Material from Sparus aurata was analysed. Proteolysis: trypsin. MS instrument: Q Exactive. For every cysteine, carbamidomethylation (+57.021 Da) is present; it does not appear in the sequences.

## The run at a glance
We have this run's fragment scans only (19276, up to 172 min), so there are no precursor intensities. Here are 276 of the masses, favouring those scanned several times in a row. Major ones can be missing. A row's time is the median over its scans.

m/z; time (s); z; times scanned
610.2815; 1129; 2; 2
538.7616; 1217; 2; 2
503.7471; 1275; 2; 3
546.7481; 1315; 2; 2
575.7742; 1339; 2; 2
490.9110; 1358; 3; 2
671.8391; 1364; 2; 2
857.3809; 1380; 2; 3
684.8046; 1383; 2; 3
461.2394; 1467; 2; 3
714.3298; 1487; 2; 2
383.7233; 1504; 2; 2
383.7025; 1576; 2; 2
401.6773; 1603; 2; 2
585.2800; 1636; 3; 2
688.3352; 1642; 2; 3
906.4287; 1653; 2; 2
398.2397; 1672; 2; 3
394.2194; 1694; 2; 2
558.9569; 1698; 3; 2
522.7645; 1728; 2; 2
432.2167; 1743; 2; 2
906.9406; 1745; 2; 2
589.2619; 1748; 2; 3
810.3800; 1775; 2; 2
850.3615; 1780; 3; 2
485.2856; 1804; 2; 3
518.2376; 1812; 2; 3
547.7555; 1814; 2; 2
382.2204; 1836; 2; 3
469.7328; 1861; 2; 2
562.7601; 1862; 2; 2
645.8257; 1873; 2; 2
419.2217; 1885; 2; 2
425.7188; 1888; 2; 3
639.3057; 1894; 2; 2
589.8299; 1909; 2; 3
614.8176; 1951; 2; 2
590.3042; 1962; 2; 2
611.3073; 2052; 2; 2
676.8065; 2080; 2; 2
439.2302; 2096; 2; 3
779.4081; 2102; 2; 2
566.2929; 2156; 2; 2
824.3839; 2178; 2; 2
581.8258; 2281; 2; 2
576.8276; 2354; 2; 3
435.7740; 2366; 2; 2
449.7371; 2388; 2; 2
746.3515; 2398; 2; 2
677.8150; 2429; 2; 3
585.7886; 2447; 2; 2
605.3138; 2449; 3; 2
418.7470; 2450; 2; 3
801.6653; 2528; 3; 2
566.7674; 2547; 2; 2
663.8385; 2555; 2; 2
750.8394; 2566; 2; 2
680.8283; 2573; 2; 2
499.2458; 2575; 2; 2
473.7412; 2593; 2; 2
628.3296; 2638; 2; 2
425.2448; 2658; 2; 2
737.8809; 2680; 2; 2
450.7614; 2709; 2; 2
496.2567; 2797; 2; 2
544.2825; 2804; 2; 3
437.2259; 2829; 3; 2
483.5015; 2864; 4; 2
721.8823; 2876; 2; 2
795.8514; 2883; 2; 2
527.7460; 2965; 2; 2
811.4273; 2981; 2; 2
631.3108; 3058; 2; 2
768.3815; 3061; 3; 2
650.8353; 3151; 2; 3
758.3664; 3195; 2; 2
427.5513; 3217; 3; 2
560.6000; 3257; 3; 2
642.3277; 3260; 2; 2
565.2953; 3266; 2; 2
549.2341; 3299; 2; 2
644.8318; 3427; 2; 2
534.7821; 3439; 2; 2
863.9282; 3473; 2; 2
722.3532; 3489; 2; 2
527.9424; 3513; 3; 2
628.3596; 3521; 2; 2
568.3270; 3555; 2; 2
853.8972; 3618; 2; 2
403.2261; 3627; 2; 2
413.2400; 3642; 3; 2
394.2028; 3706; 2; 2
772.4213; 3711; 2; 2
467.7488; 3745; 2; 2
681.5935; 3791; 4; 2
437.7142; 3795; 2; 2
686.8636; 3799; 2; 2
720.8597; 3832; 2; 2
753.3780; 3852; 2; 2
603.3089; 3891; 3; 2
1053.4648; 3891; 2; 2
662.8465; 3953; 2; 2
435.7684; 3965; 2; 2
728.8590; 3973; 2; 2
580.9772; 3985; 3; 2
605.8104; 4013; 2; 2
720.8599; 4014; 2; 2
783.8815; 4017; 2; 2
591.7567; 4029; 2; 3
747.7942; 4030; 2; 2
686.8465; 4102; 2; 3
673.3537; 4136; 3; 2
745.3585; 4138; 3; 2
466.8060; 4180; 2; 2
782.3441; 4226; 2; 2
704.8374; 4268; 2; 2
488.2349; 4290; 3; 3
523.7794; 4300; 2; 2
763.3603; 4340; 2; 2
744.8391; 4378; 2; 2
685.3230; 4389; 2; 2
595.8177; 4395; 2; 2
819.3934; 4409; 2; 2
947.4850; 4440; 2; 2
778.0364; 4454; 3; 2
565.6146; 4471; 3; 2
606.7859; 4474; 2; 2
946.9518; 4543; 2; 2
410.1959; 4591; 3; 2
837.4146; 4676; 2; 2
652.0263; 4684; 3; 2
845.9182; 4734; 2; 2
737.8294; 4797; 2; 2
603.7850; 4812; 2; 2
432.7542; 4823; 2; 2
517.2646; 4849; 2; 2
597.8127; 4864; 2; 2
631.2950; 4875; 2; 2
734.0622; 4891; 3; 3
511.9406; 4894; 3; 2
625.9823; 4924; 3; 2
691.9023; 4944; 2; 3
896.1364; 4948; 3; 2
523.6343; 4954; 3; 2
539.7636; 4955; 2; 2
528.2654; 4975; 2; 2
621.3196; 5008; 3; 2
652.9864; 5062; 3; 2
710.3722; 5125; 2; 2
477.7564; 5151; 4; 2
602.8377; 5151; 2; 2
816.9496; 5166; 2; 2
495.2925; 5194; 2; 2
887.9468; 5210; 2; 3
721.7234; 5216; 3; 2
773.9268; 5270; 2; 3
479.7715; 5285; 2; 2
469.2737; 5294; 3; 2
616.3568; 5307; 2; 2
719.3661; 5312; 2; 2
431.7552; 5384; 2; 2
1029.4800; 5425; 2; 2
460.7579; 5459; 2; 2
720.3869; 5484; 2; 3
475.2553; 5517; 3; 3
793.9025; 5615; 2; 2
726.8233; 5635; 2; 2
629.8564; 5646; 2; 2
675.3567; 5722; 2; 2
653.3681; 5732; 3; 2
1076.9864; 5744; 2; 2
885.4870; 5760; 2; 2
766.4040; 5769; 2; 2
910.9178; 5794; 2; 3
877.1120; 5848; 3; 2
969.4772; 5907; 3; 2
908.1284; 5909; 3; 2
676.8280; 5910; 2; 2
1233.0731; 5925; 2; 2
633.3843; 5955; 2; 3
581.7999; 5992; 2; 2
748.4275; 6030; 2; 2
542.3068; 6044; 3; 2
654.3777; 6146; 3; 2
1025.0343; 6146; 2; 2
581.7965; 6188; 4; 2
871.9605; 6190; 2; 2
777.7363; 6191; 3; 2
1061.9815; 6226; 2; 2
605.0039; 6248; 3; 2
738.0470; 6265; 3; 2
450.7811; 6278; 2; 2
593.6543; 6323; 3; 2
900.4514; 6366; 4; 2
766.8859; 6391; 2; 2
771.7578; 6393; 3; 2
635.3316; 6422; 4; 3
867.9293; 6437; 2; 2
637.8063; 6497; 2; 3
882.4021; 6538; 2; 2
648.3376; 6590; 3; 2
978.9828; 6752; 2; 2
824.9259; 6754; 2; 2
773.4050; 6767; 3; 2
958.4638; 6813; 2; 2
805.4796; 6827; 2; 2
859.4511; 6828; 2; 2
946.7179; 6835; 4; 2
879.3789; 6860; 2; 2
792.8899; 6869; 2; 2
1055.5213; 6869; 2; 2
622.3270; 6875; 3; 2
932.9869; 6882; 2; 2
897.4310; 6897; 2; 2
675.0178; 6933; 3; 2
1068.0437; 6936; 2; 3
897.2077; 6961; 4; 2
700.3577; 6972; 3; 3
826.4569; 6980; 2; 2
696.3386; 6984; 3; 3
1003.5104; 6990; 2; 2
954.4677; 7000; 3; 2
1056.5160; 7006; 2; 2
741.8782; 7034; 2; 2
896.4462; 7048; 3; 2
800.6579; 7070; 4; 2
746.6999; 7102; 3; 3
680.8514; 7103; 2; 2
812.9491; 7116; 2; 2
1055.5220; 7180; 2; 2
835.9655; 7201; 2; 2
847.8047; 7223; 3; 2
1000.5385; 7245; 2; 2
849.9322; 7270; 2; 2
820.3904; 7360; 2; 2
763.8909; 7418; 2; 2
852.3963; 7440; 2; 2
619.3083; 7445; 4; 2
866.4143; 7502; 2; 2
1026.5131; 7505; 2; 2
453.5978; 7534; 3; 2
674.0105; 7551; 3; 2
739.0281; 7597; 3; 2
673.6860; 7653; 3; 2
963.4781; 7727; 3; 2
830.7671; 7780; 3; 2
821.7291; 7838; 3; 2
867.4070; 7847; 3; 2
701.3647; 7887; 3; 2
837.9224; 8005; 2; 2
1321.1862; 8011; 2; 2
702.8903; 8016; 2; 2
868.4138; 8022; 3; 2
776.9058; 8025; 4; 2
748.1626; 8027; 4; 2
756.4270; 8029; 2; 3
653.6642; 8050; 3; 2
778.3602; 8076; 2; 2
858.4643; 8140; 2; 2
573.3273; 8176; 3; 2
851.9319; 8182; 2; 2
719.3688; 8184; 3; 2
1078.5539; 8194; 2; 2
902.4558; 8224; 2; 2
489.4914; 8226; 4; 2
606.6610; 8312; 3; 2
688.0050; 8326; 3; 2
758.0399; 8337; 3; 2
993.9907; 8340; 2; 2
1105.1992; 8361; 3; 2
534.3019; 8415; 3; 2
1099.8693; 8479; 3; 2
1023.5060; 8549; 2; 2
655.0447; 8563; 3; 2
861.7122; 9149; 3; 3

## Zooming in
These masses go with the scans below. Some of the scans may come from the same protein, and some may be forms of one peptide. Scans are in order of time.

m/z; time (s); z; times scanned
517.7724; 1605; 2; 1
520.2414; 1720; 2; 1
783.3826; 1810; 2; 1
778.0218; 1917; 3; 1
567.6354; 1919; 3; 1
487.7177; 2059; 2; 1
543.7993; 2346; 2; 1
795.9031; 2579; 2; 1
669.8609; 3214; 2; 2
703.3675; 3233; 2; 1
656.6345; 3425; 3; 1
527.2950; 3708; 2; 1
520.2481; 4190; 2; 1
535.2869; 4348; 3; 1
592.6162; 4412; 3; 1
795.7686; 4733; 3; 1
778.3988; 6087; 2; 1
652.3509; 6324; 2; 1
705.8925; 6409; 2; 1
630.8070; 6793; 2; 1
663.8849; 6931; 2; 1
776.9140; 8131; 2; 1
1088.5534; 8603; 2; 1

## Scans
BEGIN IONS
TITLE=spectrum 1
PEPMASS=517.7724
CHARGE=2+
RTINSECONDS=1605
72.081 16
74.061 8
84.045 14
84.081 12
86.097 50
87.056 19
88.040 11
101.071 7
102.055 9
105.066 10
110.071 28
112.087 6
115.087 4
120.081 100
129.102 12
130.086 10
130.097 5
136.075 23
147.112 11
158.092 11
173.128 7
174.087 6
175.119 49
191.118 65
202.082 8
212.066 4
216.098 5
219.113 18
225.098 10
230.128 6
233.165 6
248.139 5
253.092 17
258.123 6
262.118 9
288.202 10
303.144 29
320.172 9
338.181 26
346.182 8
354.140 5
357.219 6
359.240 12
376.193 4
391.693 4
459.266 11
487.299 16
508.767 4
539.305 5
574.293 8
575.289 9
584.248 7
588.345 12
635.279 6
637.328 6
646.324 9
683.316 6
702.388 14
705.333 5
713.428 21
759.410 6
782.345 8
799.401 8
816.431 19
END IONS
Marked peaks: y1 +R 175.12; y2 +I 288.20; y3 +A 359.24; y4 +Q 487.30; y5 +T 588.35; y6 +N 702.39; y7 +N 816.43; b2 +AF 219.11; y1-NH3 158.09; y7-NH3 799.40; a2 191.12; precursor-H2O 2+ 508.77; internal NT 216.10; internal FN 262.12; immonium T 74.06; immonium Q-NH3 84.05; immonium L/I 86.10; immonium N 87.06; immonium Q 101.07; immonium R-NH3 112.09; immonium F 120.08
Proposed sequence: AFNNTQAIR
Match confidence: 99%
Protein: Cytochrome P450 2K1-like (LOC115575209, A0A671X131)

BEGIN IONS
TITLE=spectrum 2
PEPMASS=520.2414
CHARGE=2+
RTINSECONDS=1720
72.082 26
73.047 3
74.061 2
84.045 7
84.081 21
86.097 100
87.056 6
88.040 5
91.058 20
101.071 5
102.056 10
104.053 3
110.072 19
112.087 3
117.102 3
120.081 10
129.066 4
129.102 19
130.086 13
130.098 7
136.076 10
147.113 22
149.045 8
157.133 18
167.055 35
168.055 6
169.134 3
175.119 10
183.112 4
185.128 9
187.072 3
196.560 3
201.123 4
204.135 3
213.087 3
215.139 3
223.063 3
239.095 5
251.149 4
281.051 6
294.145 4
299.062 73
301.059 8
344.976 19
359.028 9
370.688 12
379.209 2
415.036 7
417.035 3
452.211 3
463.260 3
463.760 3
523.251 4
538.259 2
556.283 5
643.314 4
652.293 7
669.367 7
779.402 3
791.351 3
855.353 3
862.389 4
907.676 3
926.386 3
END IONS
Marked peaks: y1 +K 147.11; y2 +M(+15.99) 294.15; y8 855.35; y9 +A 926.39; b2 +IA 185.13; y1-H2O 129.10; y1-NH3 130.09; y8-CH4SO 791.35; y9-CH4SO 862.39; a2 157.13; immonium K-NH3 84.08; immonium L/I 86.10; immonium N 87.06; immonium M 104.05
Proposed sequence: IAGNMGMAM(+15.99)K
Match confidence: 45%
Also possible: IAGNM(+15.99)GMAMK (30%); IAGNMGM(+15.99)AMK (15%)
Localization is not certain.
Protein: Sterol carrier protein 2 (SCP2, A0A671V0N2)

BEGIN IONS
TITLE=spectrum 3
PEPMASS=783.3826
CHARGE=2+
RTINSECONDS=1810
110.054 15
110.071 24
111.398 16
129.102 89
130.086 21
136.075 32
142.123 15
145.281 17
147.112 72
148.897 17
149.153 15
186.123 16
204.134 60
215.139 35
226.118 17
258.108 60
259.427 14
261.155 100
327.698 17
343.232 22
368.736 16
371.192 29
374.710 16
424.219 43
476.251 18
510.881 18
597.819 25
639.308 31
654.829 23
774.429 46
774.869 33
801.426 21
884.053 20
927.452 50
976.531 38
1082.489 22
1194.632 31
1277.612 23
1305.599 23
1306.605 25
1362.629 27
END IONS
Marked peaks: y1 +K 147.11; y2 +G 204.13; y3 +G 261.16; y4 +Y 424.22; y6 +NT 639.31; y10 1082.49; y12 2+ +LI 654.83; b3 +AGE 258.11; b4 +L 371.19; b9 927.45; b12 +NTY 1305.60; b13 +G 1362.63; y1-H2O 129.10; y1-NH3 130.09; y2-H2O 186.12; a12 1277.61; precursor-NH3 2+ 774.87; immonium Y 136.08; b12 iso1 1306.61
Proposed sequence: AGELIDRGDNTYGGK
Match confidence: 99%
Protein: Sterol carrier protein 2 (SCP2, A0A671V0N2)

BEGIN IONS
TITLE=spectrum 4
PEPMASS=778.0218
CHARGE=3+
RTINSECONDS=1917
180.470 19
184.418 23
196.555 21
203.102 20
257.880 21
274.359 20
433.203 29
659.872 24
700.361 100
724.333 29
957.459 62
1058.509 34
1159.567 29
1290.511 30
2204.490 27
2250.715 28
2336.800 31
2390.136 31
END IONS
Marked peaks: y3 +EER 433.20; y6 +PAV 700.36; y8 +EQ 957.46; y9 +T 1058.51; y10 +T 1159.57; internal TT 203.10
Proposed sequence: NPQTSTETADQTTEQPAVEER
Match confidence: 90%
Protein: Phosphatidylinositol glycan anchor biosynthesis class T (PIGT, A0A671XBB4)

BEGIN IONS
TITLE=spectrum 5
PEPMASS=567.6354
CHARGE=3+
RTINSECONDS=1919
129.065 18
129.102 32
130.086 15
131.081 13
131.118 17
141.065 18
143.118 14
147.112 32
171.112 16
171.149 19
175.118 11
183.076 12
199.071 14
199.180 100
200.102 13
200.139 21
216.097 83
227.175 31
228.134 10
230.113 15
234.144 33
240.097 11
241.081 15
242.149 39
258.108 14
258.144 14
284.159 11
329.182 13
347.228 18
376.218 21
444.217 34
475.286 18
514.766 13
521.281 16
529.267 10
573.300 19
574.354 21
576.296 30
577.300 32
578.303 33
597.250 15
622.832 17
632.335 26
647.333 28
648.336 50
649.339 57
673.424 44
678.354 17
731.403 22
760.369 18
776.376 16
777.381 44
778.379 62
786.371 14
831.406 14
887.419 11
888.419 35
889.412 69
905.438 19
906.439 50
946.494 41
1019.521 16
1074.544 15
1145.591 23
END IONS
Marked peaks: y1 +K 147.11; y5 632.34; y6 +V 731.40; y8 +SQ 946.49; y9 +Q 1074.54; y10 +A 1145.59; y10 2+ 573.30; y11 2+ +V 622.83; b2 +TN 216.10; b3 +I 329.18; y1-H2O 129.10; y1-NH3 130.09; y9-NH3 2+ 529.27; y12-NH3 2+ 678.35; b2-NH3 199.07
Proposed sequence: TNIQVAQSQVEEARK
Match confidence: 99%
Protein: Direct IAP-binding protein with low pI (DIABLO, A0A671YMC4)

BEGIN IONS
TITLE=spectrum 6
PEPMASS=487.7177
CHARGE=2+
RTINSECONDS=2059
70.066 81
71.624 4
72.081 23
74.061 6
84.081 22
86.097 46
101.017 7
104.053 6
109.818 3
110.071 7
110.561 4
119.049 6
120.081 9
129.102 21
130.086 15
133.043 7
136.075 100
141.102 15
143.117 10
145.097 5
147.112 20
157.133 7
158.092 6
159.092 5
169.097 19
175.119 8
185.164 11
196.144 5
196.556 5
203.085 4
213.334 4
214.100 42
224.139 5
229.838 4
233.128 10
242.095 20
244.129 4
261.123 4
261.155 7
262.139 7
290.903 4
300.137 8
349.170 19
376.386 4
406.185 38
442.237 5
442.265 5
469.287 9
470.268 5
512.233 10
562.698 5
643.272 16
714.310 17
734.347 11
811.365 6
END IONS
Marked peaks: y1 +K 147.11; y2 +D 262.14; y3 +S 349.17; y4 +Y 512.23; y5 +M 643.27; y6 +A 714.31; y7 +P 811.37; y7 2+ 406.19; b2 +YP 261.12; y1-H2O 129.10; y1-NH3 130.09; y2-H2O 244.13; a2 233.13; internal PA-CO 141.10; internal PA 169.10; internal AM 203.09; internal PAM 300.14; immonium P 70.07; immonium K-NH3 84.08; immonium M 104.05; immonium Y 136.08
Proposed sequence: YPAMYSDK
Match confidence: 99%
Protein: Glutathione S-transferase 3, mitochondrial (mgst3b, A0A671WL80)

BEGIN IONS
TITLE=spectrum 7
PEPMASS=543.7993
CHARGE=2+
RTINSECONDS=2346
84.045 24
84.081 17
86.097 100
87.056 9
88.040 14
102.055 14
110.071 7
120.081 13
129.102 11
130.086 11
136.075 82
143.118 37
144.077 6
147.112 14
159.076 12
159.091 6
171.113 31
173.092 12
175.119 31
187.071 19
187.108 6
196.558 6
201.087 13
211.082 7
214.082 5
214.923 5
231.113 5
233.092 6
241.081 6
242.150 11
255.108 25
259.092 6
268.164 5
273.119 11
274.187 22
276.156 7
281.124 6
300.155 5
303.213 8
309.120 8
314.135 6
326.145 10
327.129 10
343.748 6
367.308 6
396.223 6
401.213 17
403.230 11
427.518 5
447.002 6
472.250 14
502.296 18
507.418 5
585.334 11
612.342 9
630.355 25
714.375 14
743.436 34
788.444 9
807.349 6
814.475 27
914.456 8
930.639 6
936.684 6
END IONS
Marked peaks: y1 +R 175.12; y2 +V 274.19; y3 +E 403.23; y4 +V 502.30; y5 +Q 630.36; y6 +I 743.44; y7 +A 814.48; b3 +NGT 273.12; y5-H2O 612.34; b3-H2O 255.11; b4-H2O 326.15; b4-NH3 327.13; a1 87.06; a2 144.08; immonium E-H2O 84.05; immonium L/I 86.10; immonium E 102.06
Proposed sequence: NGTAIQVEVR
Match confidence: 99%
Protein: Aminomethyltransferase (AMT, A0A671YXI7)

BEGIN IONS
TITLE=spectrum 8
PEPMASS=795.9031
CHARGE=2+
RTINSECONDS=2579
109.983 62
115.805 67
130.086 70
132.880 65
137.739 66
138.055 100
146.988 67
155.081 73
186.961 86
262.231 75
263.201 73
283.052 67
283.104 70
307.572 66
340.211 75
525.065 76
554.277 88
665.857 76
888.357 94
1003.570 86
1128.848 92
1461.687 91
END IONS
Marked peaks: none made
Proposed sequence: unassigned

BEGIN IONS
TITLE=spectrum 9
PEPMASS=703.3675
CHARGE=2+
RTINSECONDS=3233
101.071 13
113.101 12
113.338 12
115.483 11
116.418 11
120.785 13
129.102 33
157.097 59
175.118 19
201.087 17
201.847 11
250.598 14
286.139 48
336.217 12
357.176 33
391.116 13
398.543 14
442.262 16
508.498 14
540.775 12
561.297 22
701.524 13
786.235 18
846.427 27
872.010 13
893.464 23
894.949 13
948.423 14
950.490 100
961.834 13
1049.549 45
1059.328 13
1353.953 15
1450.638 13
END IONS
Marked peaks: y1 +R 175.12; y9 893.46; y10 +G 950.49; y11 +V 1049.55; b2 +GV 157.10; b3 +E 286.14; b4 +A 357.18; a2 129.10; internal EA 201.09
Proposed sequence: GVEAVGGSLSVTSSR
Match confidence: 90%
Protein: Ubiquinol-cytochrome c reductase core protein 2b (UQCRC2, A0A671TVW8)

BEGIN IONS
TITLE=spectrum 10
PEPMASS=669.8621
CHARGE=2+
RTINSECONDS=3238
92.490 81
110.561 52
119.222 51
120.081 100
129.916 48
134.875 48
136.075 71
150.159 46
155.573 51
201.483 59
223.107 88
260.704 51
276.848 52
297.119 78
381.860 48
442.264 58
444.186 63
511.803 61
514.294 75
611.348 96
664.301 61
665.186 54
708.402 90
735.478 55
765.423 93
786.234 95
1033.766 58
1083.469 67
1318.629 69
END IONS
Marked peaks: y5 514.29; y6 +P 611.35; y7 +P 708.40; y8 +G 765.42; b4-NH3 297.12; b5-NH3 444.19; immonium F 120.08
Proposed sequence: QAGGFLGPPPQAAK
Match confidence: 90%
Protein: Calcium load-activated calcium channel (TMCO1, A0A671UXZ5)

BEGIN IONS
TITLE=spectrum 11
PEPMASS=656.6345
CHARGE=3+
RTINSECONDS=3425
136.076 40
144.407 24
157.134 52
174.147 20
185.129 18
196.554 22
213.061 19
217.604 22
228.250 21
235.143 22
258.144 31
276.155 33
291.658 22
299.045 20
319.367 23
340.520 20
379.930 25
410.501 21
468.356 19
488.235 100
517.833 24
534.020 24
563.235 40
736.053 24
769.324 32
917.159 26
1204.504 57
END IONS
Marked peaks: y2 +EK 276.16; y4 +PD 488.24; y10 1204.50; b2 +LA 185.13; y2-H2O 258.14; a2 157.13
Proposed sequence: LAQQWHPDNFQDPDEK
Match confidence: 90%
Protein: DnaJ homolog subfamily C member 3 (dnajc3a, A0A671UUX2)

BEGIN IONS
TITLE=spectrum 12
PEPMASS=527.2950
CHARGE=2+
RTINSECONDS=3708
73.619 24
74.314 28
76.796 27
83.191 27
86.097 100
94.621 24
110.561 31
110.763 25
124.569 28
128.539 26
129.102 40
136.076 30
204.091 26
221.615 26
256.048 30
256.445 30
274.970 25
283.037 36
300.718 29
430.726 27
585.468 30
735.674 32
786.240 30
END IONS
Marked peaks: none made
Proposed sequence: unknown

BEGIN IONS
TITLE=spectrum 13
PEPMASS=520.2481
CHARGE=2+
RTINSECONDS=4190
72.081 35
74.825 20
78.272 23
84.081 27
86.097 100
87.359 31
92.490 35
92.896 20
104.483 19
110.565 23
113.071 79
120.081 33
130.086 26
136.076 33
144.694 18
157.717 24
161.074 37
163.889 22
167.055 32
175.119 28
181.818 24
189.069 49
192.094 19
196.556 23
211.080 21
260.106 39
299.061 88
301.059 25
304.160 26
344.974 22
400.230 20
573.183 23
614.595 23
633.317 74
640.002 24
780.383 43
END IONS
Marked peaks: y1 +R 175.12; y2 +E 304.16; y5 +SLE 633.32; y6 +F 780.38; b2 +GM 189.07; b3 +A 260.11; a2 161.07; immonium L/I 86.10; immonium F 120.08
Proposed sequence: GMAFSLEER
Match confidence: 99%
Protein: Malic enzyme (ME1, A0A671WGN2)

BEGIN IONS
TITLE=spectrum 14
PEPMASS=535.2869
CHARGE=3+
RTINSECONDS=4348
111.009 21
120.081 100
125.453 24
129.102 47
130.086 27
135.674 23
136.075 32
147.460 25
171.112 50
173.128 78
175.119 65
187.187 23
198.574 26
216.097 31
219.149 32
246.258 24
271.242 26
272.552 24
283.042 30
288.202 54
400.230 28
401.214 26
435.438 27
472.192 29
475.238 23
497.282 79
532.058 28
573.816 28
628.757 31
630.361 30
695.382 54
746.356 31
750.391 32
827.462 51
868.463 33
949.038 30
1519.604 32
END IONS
Marked peaks: y1 +R 175.12; y2 +L 288.20; y7 827.46; y9 2+ +YR 573.82; y10 2+ +L 630.36; b2 +NT 216.10; immonium Y 136.08
Proposed sequence: NTELYRPALEELR
Match confidence: 99%
Protein: 26S proteasome non-ATPase regulatory subunit 2 (PSMD2, A0A671XJV0)

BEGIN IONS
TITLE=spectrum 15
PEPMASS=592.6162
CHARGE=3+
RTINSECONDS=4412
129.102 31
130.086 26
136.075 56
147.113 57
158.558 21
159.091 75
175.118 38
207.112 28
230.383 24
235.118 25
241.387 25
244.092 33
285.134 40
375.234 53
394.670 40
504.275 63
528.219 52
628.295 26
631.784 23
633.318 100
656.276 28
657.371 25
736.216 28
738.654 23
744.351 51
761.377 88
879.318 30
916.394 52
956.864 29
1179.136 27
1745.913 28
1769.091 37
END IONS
Marked peaks: y1 +R 175.12; y3 +LS 375.23; y4 +E 504.28; y5 +E 633.32; y6 +Q 761.38; b6 2+ 394.67; b7 +Q 916.39; y6-NH3 744.35; b5-NH3 656.28; internal PH 235.12; internal QD 244.09; internal HF 285.13; internal HFQD 528.22; immonium Y 136.08
Proposed sequence: YPHFQDQVQEELSR
Match confidence: 99%
Protein: Cytochrome P450 2K1-like (LOC115575209, A0A671X131)

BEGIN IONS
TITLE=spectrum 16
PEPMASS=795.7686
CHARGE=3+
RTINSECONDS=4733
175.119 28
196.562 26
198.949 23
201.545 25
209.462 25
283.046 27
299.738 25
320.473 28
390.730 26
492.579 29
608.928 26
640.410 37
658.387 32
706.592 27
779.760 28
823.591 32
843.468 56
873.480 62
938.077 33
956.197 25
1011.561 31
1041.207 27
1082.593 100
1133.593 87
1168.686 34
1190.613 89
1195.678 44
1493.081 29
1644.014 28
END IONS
Marked peaks: y1 +R 175.12; y6 658.39; y8 +SQ 873.48; y10 +PY 1133.59; y11 +G 1190.61; b8 843.47; b10 +PA 1011.56; b11 +A 1082.59; b12 +I 1195.68
Proposed sequence: RIVNTTSAPAAIGPYSQAVVVDR
Match confidence: 90%
Protein: 2-iminobutanoate/2-iminopropanoate deaminase (RIDA, A0A671TWX8)

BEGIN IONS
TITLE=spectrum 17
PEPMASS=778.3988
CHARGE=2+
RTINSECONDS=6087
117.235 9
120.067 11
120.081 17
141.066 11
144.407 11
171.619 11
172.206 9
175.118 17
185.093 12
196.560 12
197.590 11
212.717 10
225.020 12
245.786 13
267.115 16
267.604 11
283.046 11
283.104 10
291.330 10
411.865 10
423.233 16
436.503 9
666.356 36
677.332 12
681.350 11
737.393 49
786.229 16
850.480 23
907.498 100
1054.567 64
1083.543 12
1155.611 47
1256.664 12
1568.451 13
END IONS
Marked peaks: y1 +R 175.12; y3 +FT 423.23; y6 +SGV 666.36; y7 +A 737.39; y8 +L 850.48; y9 +G 907.50; y10 +F 1054.57; y11 +T 1155.61; y12 +T 1256.66; b3-NH3 283.10; immonium F 120.08
Proposed sequence: ANNTTFGLASGVFTR
Match confidence: 99%
Protein: Aldehyde dehydrogenase 9 family, member A1a, tandem duplicate 1 (ALDH9A1, A0A671UY79)

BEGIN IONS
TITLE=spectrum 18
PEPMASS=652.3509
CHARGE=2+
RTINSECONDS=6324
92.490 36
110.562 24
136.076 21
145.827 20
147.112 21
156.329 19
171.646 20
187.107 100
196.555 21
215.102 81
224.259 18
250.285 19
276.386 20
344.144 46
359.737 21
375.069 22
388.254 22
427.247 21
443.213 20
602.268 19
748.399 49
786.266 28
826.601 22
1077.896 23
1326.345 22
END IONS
Marked peaks: y1 +K 147.11; y3 +LQ 388.25; y6 +MQT 748.40; b2 +DV 215.10; b3 +E 344.14; b4 +V 443.21; a2 187.11
Proposed sequence: DVEVLMQTLQK
Match confidence: 99%
Protein: Copper transport protein ATOX1 (atox1, Q53HX5)

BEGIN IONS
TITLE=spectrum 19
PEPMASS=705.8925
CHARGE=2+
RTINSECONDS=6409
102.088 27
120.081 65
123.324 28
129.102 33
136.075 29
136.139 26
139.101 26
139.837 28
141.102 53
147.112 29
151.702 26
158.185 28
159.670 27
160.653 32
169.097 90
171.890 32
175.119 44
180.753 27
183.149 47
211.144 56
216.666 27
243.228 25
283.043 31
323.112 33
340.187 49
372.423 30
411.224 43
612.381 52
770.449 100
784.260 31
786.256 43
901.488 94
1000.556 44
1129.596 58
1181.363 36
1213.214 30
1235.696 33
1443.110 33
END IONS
Marked peaks: y1 +R 175.12; y5 612.38; y7 +SA 770.45; y8 +M 901.49; y9 +V 1000.56; y10 +E 1129.60; b2 +AP 169.10; b4 +LE 411.22; a2 141.10; internal PLE 340.19
Proposed sequence: APLEVMSAPNLLR
Match confidence: 99%
Protein: Complement C3-like (LOC115582857, A0A671YR33)

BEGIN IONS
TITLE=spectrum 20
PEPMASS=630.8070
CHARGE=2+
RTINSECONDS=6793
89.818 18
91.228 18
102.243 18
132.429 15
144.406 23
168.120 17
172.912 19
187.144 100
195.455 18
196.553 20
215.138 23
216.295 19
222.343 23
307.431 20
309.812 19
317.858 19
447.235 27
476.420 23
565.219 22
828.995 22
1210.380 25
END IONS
Marked peaks: y4 447.24; b2 +TL 215.14; a2 187.14
Proposed sequence: TLMGTYFGGWK
Match confidence: 60%
Protein: Alcohol dehydrogenase 5-like (LOC115569221, A0A671YHK2), if the peptide is right

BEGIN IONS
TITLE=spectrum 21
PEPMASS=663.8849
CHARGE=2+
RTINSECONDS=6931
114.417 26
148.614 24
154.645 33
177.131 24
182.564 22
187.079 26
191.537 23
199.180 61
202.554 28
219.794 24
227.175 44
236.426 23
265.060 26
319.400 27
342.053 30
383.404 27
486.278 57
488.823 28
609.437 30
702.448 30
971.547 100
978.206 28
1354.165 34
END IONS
Marked peaks: y7 971.55; y7 2+ 486.28; b2 +LI 227.18; a2 199.18
Proposed sequence: LIEHKRVFER
Match confidence: 60%
Protein: Nucleolar complex associated 4 homolog (NOC4L, A0A671TME0), if the peptide is right

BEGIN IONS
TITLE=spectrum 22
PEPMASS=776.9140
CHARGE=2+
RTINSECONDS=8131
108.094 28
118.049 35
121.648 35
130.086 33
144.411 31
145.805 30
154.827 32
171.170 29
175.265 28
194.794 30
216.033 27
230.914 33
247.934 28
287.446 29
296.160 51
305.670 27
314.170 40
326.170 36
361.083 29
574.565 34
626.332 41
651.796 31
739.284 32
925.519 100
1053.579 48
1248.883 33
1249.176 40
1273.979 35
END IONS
Marked peaks: y5 626.33; y8 +SVL 925.52; y9 +Q 1053.58; b3 +(+42.01)-ASL 314.17; b3-H2O 296.16
Proposed sequence: (+42.01)-ASLWQSVLSVHQR
Match confidence: 90%
Protein: Elongation of very long chain fatty acids protein (ELOVL4, A0A023I9C3)

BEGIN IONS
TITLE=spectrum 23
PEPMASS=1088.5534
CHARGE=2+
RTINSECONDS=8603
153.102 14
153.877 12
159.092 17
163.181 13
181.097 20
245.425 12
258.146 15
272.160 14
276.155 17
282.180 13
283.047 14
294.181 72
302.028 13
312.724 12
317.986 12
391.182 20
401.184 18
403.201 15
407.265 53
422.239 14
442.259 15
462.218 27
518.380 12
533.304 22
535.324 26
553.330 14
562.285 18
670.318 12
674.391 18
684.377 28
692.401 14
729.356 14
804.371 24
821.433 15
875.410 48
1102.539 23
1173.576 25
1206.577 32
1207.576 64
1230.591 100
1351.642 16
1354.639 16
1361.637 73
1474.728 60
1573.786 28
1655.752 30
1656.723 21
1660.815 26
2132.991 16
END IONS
Marked peaks: y2 +EK 276.16; y3 +D 391.18; y4 +A 462.22; y7 +NEV 804.37; y8 +A 875.41; y10 +NI 1102.54; y11 +A 1173.58; y12 +G 1230.59; y13 +M 1361.64; y14 +L 1474.73; y15 +V 1573.79; y16 +S 1660.82; y2-H2O 258.15; y14-NH3 2+ 729.36; b2-H2O 153.10; b7-H2O 684.38; internal GIT 272.16; internal GITM 403.20
Proposed sequence: LGITMSVLMGANIANEVADEK
Match confidence: 99%
Protein: Glycerol-3-phosphate dehydrogenase [NAD(+)] (GPD1, A0A671W6R1)

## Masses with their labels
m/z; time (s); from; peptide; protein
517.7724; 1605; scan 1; AFNNTQAIR; Cytochrome P450 2K1-like (A0A671X131)
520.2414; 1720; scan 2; IAGNMGMAM(+15.99)K (site uncertain); SCP2
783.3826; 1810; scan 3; AGELIDRGDNTYGGK; SCP2
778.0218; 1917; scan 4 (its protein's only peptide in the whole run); NPQTSTETADQTTEQPAVEER; PIGT (rests on one peptide)
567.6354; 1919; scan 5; TNIQVAQSQVEEARK; DIABLO
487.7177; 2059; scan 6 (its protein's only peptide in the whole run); YPAMYSDK; mgst3b (rests on one peptide)
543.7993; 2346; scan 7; NGTAIQVEVR; AMT
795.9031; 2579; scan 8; unknown; -
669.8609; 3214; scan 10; QAGGFLGPPPQAAK; TMCO1
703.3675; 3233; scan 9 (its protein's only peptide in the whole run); GVEAVGGSLSVTSSR; UQCRC2 (rests on one peptide)
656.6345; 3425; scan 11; LAQQWHPDNFQDPDEK; dnajc3a
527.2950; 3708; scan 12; unknown; -
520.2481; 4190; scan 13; GMAFSLEER; ME1
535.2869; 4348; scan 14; NTELYRPALEELR; PSMD2
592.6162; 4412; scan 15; YPHFQDQVQEELSR; Cytochrome P450 2K1-like (A0A671X131)
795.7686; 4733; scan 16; RIVNTTSAPAAIGPYSQAVVVDR; RIDA
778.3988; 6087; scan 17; ANNTTFGLASGVFTR; ALDH9A1
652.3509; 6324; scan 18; DVEVLMQTLQK; atox1
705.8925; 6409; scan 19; APLEVMSAPNLLR; Complement C3-like (A0A671YR33)
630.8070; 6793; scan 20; TLMGTYFGGWK (uncertain); Alcohol dehydrogenase 5-like (A0A671YHK2), if the peptide is right
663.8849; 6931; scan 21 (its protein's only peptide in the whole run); LIEHKRVFER (uncertain); NOC4L, if the peptide is right (rests on one peptide)
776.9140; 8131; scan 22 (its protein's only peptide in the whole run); (+42.01)-ASLWQSVLSVHQR; ELOVL4 (rests on one peptide)
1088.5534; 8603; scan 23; LGITMSVLMGANIANEVADEK; GPD1

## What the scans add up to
- Scans 1 and 15: 2 peptides of Cytochrome P450 2K1-like (LOC115575209, A0A671X131). These scans cover residues 179-187 and 333-346 of its 508 residues.
- Scans 2 and 3: 2 peptides of Sterol carrier protein 2 (SCP2, A0A671V0N2). These scans cover residues 347-361 and 543-552 of its 565 residues.